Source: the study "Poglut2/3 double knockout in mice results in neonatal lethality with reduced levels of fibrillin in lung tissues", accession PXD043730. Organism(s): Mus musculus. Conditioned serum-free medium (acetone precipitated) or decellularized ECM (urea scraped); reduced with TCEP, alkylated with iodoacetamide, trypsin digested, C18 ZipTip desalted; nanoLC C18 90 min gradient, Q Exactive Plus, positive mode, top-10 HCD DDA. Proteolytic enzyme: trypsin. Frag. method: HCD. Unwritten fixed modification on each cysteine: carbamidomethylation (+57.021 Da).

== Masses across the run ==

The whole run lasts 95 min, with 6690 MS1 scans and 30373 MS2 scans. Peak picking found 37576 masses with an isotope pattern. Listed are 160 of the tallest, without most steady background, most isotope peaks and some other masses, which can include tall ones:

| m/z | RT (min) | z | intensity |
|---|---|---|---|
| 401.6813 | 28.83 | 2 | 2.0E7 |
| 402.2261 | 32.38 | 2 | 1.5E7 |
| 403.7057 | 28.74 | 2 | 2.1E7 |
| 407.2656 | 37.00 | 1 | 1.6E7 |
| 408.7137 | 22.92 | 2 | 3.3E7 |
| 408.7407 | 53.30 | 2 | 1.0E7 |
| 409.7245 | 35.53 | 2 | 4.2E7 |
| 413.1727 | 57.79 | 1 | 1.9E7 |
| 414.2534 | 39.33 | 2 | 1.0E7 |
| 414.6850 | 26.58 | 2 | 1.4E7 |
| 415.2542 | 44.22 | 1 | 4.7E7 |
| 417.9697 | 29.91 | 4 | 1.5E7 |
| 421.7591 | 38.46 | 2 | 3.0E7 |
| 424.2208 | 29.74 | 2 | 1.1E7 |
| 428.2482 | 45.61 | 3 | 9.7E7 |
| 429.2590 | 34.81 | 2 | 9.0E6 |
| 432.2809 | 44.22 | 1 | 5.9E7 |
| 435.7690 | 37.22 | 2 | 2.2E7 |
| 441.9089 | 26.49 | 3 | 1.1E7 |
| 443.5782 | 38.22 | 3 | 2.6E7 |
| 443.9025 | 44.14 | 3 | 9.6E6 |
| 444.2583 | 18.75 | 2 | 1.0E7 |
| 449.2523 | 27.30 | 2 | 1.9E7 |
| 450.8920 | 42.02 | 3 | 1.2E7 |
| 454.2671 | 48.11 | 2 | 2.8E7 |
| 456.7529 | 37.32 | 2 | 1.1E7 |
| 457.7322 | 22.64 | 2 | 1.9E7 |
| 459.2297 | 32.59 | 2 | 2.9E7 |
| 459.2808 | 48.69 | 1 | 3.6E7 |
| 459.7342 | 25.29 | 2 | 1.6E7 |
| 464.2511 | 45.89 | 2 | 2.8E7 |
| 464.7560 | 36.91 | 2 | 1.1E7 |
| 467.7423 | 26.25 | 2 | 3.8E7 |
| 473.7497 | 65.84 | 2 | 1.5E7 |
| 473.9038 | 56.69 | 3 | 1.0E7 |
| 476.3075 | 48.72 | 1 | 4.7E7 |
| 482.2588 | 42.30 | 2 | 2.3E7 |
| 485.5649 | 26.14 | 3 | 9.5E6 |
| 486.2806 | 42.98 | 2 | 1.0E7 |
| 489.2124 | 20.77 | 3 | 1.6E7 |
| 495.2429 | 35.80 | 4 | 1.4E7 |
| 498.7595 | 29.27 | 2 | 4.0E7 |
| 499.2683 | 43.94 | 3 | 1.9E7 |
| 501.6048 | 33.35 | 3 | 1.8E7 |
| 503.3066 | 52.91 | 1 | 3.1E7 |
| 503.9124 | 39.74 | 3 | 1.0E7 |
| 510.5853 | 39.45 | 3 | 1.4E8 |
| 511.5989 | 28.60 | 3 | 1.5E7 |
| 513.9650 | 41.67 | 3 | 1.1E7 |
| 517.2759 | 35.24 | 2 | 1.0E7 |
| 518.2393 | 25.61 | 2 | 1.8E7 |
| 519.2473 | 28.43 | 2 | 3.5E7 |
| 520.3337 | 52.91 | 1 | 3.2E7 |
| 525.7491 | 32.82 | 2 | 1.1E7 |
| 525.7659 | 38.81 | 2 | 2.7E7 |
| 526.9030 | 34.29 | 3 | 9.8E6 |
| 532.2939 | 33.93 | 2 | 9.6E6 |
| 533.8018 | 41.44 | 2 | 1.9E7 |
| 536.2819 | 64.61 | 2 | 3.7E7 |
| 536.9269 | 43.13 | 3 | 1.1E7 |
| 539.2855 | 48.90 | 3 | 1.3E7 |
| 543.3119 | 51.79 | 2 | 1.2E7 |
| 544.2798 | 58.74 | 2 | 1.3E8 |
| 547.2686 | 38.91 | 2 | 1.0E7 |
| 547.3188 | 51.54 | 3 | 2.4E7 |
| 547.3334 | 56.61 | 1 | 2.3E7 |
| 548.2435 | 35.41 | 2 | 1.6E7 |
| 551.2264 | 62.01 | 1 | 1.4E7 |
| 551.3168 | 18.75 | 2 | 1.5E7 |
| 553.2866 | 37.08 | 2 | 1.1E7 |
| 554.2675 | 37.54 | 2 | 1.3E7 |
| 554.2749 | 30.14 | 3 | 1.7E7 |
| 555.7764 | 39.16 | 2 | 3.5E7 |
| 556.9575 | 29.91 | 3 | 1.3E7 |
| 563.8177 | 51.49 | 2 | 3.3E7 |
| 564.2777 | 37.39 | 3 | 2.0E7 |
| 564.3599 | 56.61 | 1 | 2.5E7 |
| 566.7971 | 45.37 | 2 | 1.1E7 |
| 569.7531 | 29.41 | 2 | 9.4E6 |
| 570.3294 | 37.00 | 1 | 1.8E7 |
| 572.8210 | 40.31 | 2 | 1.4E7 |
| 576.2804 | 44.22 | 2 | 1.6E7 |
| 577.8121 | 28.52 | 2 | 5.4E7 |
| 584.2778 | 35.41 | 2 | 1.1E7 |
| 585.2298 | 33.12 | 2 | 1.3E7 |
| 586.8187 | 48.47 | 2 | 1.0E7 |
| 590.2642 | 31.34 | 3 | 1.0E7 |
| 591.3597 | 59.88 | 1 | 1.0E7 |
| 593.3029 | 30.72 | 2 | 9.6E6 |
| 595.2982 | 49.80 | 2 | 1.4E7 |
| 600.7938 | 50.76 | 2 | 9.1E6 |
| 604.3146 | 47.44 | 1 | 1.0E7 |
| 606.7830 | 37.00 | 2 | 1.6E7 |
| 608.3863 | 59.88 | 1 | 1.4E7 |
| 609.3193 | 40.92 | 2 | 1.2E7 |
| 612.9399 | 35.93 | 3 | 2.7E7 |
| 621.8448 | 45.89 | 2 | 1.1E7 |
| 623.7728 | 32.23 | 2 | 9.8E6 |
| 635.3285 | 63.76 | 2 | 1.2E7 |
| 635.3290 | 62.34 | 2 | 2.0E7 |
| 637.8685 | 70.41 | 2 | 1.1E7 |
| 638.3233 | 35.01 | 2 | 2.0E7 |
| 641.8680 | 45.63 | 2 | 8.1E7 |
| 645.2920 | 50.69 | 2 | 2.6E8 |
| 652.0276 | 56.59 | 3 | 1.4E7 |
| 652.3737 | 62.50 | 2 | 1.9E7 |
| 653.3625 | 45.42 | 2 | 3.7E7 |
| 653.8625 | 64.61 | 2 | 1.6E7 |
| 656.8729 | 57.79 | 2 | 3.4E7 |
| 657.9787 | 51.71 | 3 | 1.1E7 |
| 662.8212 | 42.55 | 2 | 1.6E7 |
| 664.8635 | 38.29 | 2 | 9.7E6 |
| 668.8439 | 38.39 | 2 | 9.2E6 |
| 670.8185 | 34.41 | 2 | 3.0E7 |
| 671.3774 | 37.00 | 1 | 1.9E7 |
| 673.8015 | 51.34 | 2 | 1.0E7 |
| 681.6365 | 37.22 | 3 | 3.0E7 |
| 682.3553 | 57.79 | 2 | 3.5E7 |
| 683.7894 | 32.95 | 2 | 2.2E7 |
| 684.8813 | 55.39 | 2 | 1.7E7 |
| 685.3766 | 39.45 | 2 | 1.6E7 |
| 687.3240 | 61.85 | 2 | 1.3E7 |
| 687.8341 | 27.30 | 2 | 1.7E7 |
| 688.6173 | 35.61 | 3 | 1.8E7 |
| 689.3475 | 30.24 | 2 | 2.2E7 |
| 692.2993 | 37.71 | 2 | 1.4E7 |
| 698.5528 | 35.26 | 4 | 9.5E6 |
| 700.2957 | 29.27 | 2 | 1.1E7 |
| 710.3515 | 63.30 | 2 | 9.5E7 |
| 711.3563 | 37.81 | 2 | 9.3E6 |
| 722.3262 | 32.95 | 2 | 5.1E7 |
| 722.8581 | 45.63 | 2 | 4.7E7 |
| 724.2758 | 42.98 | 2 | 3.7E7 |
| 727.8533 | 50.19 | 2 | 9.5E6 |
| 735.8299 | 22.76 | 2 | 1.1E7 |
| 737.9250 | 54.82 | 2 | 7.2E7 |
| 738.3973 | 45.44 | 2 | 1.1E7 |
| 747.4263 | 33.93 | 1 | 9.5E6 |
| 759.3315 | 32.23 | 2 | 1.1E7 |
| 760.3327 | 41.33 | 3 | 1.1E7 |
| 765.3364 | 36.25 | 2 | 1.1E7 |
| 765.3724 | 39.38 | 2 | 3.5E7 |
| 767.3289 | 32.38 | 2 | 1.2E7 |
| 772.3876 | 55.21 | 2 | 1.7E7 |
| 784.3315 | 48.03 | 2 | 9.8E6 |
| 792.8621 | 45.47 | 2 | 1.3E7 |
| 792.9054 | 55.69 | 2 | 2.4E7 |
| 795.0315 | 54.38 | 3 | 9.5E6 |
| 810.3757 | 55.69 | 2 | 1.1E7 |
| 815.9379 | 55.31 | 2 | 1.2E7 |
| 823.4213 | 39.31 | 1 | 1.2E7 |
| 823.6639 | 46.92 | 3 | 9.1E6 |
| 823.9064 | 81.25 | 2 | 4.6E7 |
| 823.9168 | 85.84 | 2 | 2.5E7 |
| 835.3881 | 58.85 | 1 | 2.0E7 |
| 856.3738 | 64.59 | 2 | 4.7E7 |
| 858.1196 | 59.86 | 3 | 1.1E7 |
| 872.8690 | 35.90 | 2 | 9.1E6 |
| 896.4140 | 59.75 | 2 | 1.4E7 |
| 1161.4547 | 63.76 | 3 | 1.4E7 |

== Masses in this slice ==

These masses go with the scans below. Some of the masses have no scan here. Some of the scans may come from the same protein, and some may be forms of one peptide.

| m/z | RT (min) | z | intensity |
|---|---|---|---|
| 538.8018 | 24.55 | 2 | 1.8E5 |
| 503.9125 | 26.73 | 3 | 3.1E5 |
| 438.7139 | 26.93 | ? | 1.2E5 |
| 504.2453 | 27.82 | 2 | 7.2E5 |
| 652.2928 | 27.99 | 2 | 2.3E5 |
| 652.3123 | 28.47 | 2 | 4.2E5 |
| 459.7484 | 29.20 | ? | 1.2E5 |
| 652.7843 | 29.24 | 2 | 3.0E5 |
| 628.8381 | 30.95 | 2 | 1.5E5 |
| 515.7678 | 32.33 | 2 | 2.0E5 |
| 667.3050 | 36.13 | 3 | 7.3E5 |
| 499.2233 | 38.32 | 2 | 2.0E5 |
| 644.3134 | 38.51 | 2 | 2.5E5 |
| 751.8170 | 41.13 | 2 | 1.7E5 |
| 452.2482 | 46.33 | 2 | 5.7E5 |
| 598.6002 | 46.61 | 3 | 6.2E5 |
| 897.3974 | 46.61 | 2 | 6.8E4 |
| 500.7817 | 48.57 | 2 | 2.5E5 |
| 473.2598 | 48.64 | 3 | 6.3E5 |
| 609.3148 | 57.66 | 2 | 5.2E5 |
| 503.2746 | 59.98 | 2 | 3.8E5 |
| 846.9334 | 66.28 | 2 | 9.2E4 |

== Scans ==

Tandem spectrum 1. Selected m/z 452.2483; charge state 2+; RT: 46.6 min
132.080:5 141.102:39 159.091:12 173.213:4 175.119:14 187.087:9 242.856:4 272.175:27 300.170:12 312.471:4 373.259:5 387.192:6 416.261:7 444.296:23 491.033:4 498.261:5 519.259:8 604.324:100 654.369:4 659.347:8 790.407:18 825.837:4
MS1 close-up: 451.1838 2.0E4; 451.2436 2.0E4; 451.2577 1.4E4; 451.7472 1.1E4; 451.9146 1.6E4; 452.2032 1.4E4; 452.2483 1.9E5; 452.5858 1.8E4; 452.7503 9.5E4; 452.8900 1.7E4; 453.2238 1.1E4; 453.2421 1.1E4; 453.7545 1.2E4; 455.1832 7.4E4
Peptide matches: {"LWCAVVR": "99%"}
From: A disintegrin and metalloproteinase with thrombospondin motifs 5 (Adamts5, Q9R001)
Peak labels:
159.091  imm. W
175.119  y1
272.175  a2
300.170  b2
373.259  y3
387.192  y6-NH3²⁺
444.296  y4
604.324  y5
790.407  y6

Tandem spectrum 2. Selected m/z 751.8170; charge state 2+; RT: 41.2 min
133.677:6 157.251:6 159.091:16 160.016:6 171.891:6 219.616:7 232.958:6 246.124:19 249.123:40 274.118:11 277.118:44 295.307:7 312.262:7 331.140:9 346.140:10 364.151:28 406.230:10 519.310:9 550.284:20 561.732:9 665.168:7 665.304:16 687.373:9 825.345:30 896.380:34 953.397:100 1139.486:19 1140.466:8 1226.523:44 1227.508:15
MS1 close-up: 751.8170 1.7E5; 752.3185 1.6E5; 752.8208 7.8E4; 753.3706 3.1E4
Peptide matches: {"FESWGACDGSTGTK": "99%"}
From: Midkine (Mdk, P12025)
Peak labels:
159.091  imm. W
246.124  internal SW-CO
249.123  a2
274.118  internal SW
277.118  b2
331.140  internal SWG
346.140  b3-H2O
364.151  b3
406.230  y4
550.284  y6
561.732  y11-NH3²⁺
665.304  y7
825.345  y8
896.380  y9
953.397  y10
1139.486  y11
1226.523  y12

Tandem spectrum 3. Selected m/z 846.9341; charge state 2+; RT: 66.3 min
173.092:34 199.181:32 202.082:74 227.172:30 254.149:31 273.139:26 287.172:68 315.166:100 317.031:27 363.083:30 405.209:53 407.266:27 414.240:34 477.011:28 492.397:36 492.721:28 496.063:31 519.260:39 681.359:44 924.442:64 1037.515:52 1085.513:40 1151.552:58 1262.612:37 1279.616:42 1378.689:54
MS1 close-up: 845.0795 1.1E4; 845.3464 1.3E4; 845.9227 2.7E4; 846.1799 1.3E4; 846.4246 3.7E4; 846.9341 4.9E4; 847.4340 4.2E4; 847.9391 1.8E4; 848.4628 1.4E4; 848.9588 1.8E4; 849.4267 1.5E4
Peptide matches: {"SGGLVQNIDQLYSGGGK": "99%"}
From: A disintegrin and metalloproteinase with thrombospondin motifs 5 (Adamts5, Q9R001)
Peak labels:
202.082  b3
287.172  a4
315.166  b4
405.209  y5
414.240  b5
519.260  y10²⁺
681.359  y7
924.442  y9
1037.515  y10
1151.552  y11
1262.612  y12-NH3
1279.616  y12
1378.689  y13

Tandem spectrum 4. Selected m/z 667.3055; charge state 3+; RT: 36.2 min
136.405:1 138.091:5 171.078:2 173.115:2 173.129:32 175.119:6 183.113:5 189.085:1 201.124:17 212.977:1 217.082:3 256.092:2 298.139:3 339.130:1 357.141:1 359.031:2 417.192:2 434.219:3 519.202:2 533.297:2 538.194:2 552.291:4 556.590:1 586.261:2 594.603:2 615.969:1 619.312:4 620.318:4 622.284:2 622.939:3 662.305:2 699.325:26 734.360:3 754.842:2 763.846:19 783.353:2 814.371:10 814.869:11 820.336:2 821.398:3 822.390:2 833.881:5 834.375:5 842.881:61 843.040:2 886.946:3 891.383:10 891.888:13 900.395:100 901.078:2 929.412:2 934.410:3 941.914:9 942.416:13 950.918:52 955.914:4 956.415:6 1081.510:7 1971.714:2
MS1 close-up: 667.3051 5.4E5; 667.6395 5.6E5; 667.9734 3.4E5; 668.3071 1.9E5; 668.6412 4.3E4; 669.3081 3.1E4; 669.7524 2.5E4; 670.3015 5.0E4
Peptide matches: {"VTDGTECRPYSNSVCVR": "99%"}
From: A disintegrin and metalloproteinase with thrombospondin motifs 5 (Adamts5, Q9R001)
Peak labels:
173.129  a2
175.119  y1
183.113  b2-H2O
201.124  b2
217.082  internal TD
298.139  b3-H2O
417.192  y3-NH3
434.219  y3
619.312  y10²⁺
620.318  y5
699.325  y11²⁺
734.360  y6
754.842  y12-H2O²⁺
763.846  y12²⁺
814.371  y13²⁺
814.869  y13²⁺ isotope
821.398  y7
833.881  y14-H2O²⁺
834.375  y14-NH3²⁺
842.881  y14²⁺
891.383  y15-H2O²⁺
891.888  y15-NH3²⁺
900.395  y15²⁺
941.914  y16-H2O²⁺
942.416  y16-H2O²⁺ isotope
950.918  y16²⁺
1081.510  y9

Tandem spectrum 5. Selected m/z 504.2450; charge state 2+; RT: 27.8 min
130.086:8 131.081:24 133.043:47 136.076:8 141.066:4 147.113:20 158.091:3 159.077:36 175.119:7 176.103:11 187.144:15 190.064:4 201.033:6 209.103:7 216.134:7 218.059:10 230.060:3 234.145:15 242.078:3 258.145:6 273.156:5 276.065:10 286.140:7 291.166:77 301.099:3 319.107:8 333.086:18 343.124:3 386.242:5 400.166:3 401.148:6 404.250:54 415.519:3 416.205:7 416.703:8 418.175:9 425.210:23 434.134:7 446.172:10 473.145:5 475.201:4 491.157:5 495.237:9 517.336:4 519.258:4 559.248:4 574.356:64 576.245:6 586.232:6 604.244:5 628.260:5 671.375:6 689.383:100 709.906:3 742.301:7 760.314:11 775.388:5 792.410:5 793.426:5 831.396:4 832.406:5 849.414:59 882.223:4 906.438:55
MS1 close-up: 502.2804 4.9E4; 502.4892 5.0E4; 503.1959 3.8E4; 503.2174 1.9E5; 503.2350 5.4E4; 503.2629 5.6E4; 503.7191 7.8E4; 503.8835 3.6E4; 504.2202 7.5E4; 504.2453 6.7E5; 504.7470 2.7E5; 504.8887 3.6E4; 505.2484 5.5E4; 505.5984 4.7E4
Peptide matches: {"TGCDGIIGSK": "99%"}
From: A disintegrin and metalloproteinase with thrombospondin motifs 5 (Adamts5, Q9R001)
Peak labels:
130.086  y1-NH3
131.081  a2
133.043  imm. C(cam)
141.066  b2-H2O
147.113  y1
159.077  b2
190.064  internal GC-CO
216.134  y2-H2O
218.059  internal GC
234.145  y2
258.145  internal IGS
273.156  y3-H2O
276.065  internal CD
286.140  internal DGI
291.166  y3
301.099  b3-H2O
319.107  b3
333.086  internal GCD
386.242  y4-H2O
404.250  y4
416.205  y8-H2O²⁺
425.210  y8²⁺
434.134  b4
446.172  internal CDGI
473.145  b5-H2O
491.157  b5
495.237  prec-H2O²⁺
517.336  y5
574.356  y6
576.245  a6
586.232  b6-H2O
604.244  b6
671.375  y7-H2O
689.383  y7
831.396  y8-H2O
849.414  y8
906.438  y9

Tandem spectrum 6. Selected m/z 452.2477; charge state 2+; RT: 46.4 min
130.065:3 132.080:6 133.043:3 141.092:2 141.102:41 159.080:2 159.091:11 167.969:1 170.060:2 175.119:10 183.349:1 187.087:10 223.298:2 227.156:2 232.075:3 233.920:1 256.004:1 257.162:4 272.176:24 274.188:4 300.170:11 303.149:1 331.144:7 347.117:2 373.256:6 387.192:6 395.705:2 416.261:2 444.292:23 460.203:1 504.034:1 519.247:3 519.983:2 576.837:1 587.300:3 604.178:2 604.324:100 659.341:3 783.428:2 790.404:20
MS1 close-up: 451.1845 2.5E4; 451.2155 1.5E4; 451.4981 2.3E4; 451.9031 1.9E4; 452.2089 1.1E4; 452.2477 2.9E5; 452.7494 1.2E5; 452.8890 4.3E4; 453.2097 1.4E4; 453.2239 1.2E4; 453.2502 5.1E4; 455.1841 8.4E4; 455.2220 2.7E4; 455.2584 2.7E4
Same precursor as scan 1 and at about the same time. The peaks in common include scan 1's b2, y1, y3, y4, y5 and y6.
Peptide matches: {"LWCAVVR": "99%"}
From: A disintegrin and metalloproteinase with thrombospondin motifs 5 (Adamts5, Q9R001)
Peak labels:
133.043  imm. C(cam)
159.091  imm. W
175.119  y1
232.075  internal CA
257.162  y2-NH3
272.176  a2
274.188  y2
300.170  b2
331.144  internal CAV
347.117  internal WC
373.256  y3
387.192  y6-NH3²⁺
395.705  y6²⁺
444.292  y4
460.203  b3
587.300  y5-NH3
604.324  y5
790.404  y6

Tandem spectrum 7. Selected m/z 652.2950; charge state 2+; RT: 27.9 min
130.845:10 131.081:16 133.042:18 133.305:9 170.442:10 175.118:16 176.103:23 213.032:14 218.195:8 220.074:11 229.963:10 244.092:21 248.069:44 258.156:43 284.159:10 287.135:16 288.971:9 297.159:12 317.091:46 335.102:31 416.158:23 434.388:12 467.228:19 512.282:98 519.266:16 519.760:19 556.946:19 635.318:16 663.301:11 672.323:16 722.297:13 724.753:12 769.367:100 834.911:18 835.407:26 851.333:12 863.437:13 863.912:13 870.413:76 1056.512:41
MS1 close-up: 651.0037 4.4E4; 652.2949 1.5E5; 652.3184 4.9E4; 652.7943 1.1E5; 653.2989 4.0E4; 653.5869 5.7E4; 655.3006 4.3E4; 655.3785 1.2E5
Peptide matches: {"SCSVTPCPPNGK": "99%"}
From: A disintegrin and metalloproteinase with thrombospondin motifs 5 (Adamts5, Q9R001)
Peak labels:
133.042  imm. C(cam)
220.074  a2
248.069  b2
317.091  b3-H2O
335.102  b3
416.158  b4-H2O
512.282  y5
519.760  y10-H2O²⁺
769.367  y7
870.413  y8
1056.512  y10

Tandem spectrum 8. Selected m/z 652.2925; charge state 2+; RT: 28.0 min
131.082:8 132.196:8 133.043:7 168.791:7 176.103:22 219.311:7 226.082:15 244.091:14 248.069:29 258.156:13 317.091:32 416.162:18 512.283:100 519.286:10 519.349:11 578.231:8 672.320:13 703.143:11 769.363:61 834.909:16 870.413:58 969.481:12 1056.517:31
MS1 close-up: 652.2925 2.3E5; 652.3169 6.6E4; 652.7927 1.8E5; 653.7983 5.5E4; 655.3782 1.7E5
Same precursor as scan 7 and at about the same time. Recurring here: scan 7's b2, y5, y7, y8 and y10.
Peptide matches: {"SCSVTPCPPNGK": "99%"}
From: A disintegrin and metalloproteinase with thrombospondin motifs 5 (Adamts5, Q9R001)
Peak labels:
133.043  imm. C(cam)
248.069  b2
317.091  b3-H2O
416.162  b4-H2O
512.283  y5
672.320  y6
769.363  y7
870.413  y8
969.481  y9
1056.517  y10

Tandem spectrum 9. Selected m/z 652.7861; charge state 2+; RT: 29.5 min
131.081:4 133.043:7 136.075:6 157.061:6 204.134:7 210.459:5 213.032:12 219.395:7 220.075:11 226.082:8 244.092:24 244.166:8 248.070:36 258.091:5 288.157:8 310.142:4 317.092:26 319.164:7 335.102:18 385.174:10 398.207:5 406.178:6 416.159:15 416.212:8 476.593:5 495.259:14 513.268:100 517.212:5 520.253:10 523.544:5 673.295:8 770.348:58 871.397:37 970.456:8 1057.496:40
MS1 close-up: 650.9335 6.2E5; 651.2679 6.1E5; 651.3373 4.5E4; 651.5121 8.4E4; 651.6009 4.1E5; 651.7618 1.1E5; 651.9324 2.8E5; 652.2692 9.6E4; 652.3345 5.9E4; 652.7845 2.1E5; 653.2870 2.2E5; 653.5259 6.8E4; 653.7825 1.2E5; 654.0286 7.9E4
Relative to scan 7, this peptide measures about 0.98 Da heavier. Shared peaks include that scan's b2 and b3. Moved by the same mass: scan 7's y5 to 513.268, y7 to 770.348, y8 to 871.397, y10 to 1057.496.
Peptide matches: {"SCSVTPCPPN[+0.9840]GK": "98%"}
From: A disintegrin and metalloproteinase with thrombospondin motifs 5 (Adamts5, Q9R001)
Peak labels:
133.043  imm. C(cam)
204.134  y2
220.075  a2
248.070  b2
258.091  internal PC
288.157  internal SVT
310.142  internal PPN[+0.9840]
317.092  b3-H2O
319.164  y3
335.102  b3
416.159  b4-H2O
416.212  y4
513.268  y5
517.212  b5-H2O
520.253  y10-H2O²⁺
673.295  y6
770.348  y7
871.397  y8
970.456  y9
1057.496  y10

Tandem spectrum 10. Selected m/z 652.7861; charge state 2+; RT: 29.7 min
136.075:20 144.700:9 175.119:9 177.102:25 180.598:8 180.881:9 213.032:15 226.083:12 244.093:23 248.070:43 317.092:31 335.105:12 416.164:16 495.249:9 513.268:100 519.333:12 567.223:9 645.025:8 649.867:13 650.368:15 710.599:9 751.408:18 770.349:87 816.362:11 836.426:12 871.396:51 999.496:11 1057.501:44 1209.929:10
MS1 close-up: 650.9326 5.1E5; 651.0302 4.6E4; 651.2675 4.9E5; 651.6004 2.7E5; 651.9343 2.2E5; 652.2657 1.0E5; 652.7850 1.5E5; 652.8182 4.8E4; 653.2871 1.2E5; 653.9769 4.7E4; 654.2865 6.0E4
The same precursor as scan 9 and at about the same time. Shared peaks include that scan's b2, b3, y5, y7, y8 and y10.
Peptide matches: {"SCSVTPCPPN[+0.9840]GK": "75%"}
From: A disintegrin and metalloproteinase with thrombospondin motifs 5 (Adamts5, Q9R001), if the peptide is right
Peak labels:
248.070  b2
317.092  b3-H2O
335.105  b3
416.164  b4-H2O
513.268  y5
567.223  internal PCPPN[+0.9840]
770.349  y7
871.396  y8
1057.501  y10

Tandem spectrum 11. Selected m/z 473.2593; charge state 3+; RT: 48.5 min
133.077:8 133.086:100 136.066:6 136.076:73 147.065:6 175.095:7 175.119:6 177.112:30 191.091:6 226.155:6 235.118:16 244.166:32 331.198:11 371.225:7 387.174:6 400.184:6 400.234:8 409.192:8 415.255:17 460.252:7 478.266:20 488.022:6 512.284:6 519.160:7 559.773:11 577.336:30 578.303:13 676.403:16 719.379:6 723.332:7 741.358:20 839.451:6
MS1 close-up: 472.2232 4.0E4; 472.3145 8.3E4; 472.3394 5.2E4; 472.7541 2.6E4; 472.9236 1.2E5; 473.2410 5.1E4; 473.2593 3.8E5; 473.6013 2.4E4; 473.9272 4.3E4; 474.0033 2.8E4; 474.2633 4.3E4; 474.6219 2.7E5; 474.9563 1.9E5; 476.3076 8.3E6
Peptide matches: {"AKGTGYYVVFSPK at M+1": "99%"}
From: A disintegrin and metalloproteinase with thrombospondin motifs 5 (Adamts5, Q9R001)
Peak labels:
136.076  imm. Y
226.155  y2-H2O
244.166  y2
331.198  y3
460.252  y4-H2O
478.266  y4
577.336  y5
676.403  y6
741.358  b7

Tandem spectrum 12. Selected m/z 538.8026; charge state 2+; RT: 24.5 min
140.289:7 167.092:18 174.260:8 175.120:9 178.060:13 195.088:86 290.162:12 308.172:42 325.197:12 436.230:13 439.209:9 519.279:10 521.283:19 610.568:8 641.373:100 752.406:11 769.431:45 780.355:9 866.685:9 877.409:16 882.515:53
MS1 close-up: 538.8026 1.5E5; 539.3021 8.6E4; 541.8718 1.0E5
Peptide matches: {"GHLQPLAGQR": "90%"}
From: A disintegrin and metalloproteinase with thrombospondin motifs 5 (Adamts5, Q9R001)
Peak labels:
167.092  a2
175.120  y1
195.088  b2
290.162  b3-H2O
308.172  b3
436.230  b4
641.373  y6
752.406  y7-NH3
769.431  y7
882.515  y8

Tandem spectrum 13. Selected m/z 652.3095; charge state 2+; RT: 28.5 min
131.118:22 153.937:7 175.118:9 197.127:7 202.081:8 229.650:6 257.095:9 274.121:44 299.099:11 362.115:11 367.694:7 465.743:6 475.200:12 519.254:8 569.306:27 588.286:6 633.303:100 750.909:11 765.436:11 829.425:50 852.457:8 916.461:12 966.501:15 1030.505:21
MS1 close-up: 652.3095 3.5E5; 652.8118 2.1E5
Peptide matches: {"LCNSPVPQM[+15.9949]GGK": "90%"}
From: Thrombospondin-2 (Thbs2, Q03350)
Peak labels:
197.127  internal PV
202.081  internal NS
274.121  b2
362.115  internal CNS
475.200  b4
569.306  y6-CH4SO
633.303  y6
829.425  y8
852.457  y9-CH4SO
916.461  y9
966.501  y10-CH4SO
1030.505  y10

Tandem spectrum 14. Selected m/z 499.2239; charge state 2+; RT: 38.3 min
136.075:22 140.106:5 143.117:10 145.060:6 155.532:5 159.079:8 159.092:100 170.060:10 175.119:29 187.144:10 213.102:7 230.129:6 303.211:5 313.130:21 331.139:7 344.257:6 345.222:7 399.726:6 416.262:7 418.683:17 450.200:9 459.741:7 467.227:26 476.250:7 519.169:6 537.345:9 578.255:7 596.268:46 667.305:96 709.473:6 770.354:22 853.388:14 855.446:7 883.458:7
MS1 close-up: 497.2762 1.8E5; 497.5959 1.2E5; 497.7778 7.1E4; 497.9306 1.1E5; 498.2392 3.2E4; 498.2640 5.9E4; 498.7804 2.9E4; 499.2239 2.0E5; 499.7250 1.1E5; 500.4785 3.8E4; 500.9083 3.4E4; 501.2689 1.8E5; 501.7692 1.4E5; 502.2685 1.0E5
Peptide matches: {"GSWAEYER": "99%"}
From: A disintegrin and metalloproteinase with thrombospondin motifs 5 (Adamts5, Q9R001)
Peak labels:
136.075  imm. Y
145.060  b2
159.092  imm. W
175.119  y1
313.130  b3-H2O
331.139  b3
418.683  y6-NH3²⁺
450.200  y3-NH3
467.227  y3
578.255  y4-H2O
596.268  y4
667.305  y5
853.388  y6

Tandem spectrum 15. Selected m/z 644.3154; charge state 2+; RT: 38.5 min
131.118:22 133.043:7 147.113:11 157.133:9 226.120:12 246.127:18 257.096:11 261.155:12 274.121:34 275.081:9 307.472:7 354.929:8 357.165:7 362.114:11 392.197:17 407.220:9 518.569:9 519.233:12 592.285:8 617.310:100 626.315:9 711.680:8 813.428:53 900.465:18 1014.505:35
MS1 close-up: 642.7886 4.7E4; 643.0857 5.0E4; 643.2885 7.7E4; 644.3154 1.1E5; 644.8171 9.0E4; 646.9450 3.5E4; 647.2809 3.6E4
Against scan 13, the neutral mass is about 15.99 Da lighter. Recurring here: that scan's b2. Shifted by that mass: that scan's y6 to 617.310, y8 to 813.428, y9 to 900.465, y10 to 1014.505.
Peptide matches: {"LCNSPVPQMGGK": "99%"}
From: Thrombospondin-2 (Thbs2, Q03350)
Peak labels:
133.043  imm. C(cam)
147.113  y1
226.120  internal PQ
246.127  a2
261.155  y3
274.121  b2
275.081  internal CN
362.114  internal CNS
392.197  y4
407.220  y8²⁺
617.310  y6
813.428  y8
900.465  y9
1014.505  y10

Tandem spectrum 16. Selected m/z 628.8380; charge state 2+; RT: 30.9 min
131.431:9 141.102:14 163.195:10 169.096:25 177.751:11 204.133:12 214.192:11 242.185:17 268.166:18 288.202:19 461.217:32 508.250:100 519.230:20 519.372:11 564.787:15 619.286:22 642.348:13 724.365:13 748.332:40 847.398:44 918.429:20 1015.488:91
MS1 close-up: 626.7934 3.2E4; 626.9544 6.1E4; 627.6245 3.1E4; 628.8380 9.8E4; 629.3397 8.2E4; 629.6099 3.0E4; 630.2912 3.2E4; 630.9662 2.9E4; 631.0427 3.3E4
Peptide matches: {"KLPAVEGTPCGK": "99%"}
From: A disintegrin and metalloproteinase with thrombospondin motifs 5 (Adamts5, Q9R001)
Peak labels:
141.102  internal PA-CO
169.096  internal PA
204.133  y2
214.192  a2
242.185  b2
268.166  internal PAV
461.217  y4
508.250  y10²⁺
564.787  y11²⁺
619.286  y6
748.332  y7
847.398  y8
918.429  y9
1015.488  y10

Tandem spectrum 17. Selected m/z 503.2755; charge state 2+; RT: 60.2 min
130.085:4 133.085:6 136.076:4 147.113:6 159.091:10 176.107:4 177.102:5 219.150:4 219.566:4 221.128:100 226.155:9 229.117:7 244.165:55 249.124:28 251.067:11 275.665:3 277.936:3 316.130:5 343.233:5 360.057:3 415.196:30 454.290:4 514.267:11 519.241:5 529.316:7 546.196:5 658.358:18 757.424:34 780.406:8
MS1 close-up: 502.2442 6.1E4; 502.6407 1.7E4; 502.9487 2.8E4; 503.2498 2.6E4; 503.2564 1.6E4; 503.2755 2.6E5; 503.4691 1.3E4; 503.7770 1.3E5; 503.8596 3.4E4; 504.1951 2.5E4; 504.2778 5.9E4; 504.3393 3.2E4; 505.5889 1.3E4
Peptide matches: {"TFVEWVPK": "99%"}
From: A disintegrin and metalloproteinase with thrombospondin motifs 5 (Adamts5, Q9R001)
Peak labels:
130.085  y1-NH3
147.113  y1
159.091  imm. W
221.128  a2
226.155  y2-H2O
229.117  internal VE
244.165  y2
249.124  b2
316.130  internal EW
343.233  y3
415.196  internal VEW
514.267  internal VEWV
529.316  y4
658.358  y5
757.424  y6

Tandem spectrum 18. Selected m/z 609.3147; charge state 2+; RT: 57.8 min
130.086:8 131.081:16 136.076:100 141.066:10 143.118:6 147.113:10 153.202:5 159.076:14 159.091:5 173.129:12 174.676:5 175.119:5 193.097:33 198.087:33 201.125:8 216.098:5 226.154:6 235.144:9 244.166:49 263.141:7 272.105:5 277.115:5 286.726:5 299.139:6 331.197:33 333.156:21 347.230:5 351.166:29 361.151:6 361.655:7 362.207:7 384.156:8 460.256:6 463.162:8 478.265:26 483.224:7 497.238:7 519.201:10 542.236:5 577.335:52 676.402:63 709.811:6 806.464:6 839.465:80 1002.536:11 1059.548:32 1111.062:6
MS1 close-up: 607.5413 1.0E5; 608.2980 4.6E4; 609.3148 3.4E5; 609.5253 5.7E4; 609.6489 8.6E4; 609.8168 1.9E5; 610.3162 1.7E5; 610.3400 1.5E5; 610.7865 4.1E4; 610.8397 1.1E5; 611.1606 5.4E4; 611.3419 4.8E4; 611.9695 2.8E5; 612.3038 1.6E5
Peptide matches: {"GTGYYVVFSPK": "99%"}
From: A disintegrin and metalloproteinase with thrombospondin motifs 5 (Adamts5, Q9R001)
Peak labels:
130.086  y1-NH3
131.081  a2
136.076  imm. Y
141.066  b2-H2O
147.113  y1
159.076  b2
198.087  b3-H2O
216.098  b3
226.154  y2-H2O
235.144  internal YV-CO
244.166  y2
263.141  internal YV
331.197  y3
361.151  b4-H2O
362.207  internal YVV
384.156  internal GYY
460.256  y4-H2O
478.265  y4
483.224  internal GYYV
577.335  y5
676.402  y6
839.465  y7
1002.536  y8
1059.548  y9

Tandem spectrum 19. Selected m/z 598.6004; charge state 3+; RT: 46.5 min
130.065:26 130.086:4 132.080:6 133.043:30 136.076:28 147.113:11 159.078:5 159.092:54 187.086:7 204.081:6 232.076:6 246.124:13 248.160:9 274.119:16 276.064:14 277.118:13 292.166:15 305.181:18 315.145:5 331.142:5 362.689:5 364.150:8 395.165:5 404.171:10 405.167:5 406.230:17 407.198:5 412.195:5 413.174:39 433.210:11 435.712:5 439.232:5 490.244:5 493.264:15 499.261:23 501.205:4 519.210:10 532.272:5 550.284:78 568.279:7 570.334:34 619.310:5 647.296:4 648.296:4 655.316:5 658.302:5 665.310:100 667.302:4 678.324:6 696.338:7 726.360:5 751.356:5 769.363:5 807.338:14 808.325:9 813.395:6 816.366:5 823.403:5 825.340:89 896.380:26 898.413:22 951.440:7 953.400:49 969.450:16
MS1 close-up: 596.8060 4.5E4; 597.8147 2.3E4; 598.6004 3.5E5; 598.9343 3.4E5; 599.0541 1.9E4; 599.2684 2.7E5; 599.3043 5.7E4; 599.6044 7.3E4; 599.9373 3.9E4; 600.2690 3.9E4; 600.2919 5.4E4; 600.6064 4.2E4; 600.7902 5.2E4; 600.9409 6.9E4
Against scan 2, this peptide measures about 291.16 Da heavier. The peaks in common include scan 2's y4, y6, y7, y8, y9 and y10. Moved by the same mass: that scan's b2 to 568.279 (b4 here), b3 to 655.316 (b5 here).
Peptide matches: {"YKFESWGACDGSTGTK": "99%"}
From: Midkine (Mdk, P12025)
Peak labels:
130.086  y1-NH3
133.043  imm. C(cam)
136.076  imm. Y
147.113  y1
159.078  internal TG
159.092  imm. W
204.081  internal AC-CO
232.076  internal AC
246.124  internal SW-CO
248.160  y2
274.119  internal SW
276.064  internal CD
277.118  internal FE
292.166  b2
305.181  y3
315.145  internal WGA
331.142  internal SWG
364.150  internal FES
404.171  y8-H2O²⁺
406.230  y4
412.195  b6-H2O²⁺
413.174  y8²⁺
439.232  b3
493.264  y5
532.272  y6-H2O
550.284  y6
568.279  b4
647.296  y7-H2O
655.316  b5
665.310  y7
807.338  y8-H2O
808.325  y8-NH3
825.340  y8
896.380  y9
898.413  b7
951.440  b8-H2O
953.400  y10
969.450  b8

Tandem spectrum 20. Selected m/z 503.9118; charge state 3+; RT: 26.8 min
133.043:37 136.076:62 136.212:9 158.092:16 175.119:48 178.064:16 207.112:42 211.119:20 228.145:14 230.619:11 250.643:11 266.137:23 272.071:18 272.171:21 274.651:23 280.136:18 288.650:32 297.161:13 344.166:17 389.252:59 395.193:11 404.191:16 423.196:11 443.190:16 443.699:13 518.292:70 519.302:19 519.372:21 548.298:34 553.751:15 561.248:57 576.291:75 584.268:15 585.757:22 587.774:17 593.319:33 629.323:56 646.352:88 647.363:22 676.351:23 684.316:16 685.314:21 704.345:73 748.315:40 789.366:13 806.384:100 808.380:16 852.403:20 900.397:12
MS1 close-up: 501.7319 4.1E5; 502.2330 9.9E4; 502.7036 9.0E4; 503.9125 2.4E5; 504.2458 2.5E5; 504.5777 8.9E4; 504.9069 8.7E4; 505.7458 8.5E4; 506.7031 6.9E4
Peptide matches: {"ARYNAQCQETIR": "99%"}
From: Midkine (Mdk, P12025)
Peak labels:
133.043  imm. C(cam)
136.076  imm. Y
158.092  y1-NH3
175.119  y1
211.119  b2-NH3
228.145  b2
250.643  y4-H2O²⁺
280.136  b5-NH3²⁺
288.650  b5²⁺
344.166  b6-NH3²⁺
389.252  y3
518.292  y4
548.298  a5
561.248  b9²⁺
576.291  b5
629.323  y5-NH3
646.352  y5
676.351  a6
704.345  b6
789.366  y6-NH3
806.384  y6

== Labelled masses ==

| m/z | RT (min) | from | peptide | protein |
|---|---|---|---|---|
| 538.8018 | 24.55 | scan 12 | GHLQPLAGQR | Adamts5 |
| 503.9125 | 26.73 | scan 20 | ARYNAQCQETIR | Mdk |
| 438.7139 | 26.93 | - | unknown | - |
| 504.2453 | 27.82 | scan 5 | TGCDGIIGSK | Adamts5 |
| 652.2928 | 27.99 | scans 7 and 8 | SCSVTPCPPNGK | Adamts5 |
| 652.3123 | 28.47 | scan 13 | LCNSPVPQM[+15.9949]GGK | Thbs2 |
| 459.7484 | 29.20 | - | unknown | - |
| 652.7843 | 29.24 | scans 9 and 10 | SCSVTPCPPN[+0.9840]GK | Adamts5 |
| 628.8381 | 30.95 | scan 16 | KLPAVEGTPCGK | Adamts5 |
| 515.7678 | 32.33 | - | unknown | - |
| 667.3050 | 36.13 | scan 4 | VTDGTECRPYSNSVCVR | Adamts5 |
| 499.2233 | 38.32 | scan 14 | GSWAEYER | Adamts5 |
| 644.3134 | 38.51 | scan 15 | LCNSPVPQMGGK | Thbs2 |
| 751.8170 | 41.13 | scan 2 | FESWGACDGSTGTK | Mdk |
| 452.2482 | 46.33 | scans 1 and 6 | LWCAVVR | Adamts5 |
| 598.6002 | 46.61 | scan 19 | YKFESWGACDGSTGTK | Mdk |
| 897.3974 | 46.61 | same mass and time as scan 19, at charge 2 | YKFESWGACDGSTGTK | Mdk |
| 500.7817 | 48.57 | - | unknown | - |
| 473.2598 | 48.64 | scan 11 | AKGTGYYVVFSPK at M+1 | Adamts5 |
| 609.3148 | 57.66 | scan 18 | GTGYYVVFSPK | Adamts5 |
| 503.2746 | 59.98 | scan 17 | TFVEWVPK | Adamts5 |
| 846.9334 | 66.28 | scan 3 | SGGLVQNIDQLYSGGGK | Adamts5 |

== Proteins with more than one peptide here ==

- Scans 1, 3, 4, 5, 6, 7, 8, 9, 11, 12, 14, 16, 17 and 18: 11 peptides of A disintegrin and metalloproteinase with thrombospondin motifs 5 (Adamts5, Q9R001). These scans cover residues 60-69, 71-87, 173-180, 517-523, 533-544, 615-626, 648-655, 671-700 and 706-715 of its 930 residues. Scan 10 may belong here too.
- Scans 2, 19 and 20: 3 peptides of Midkine (Mdk, P12025). These scans cover residues 83-98 and 107-118 of its 140 residues.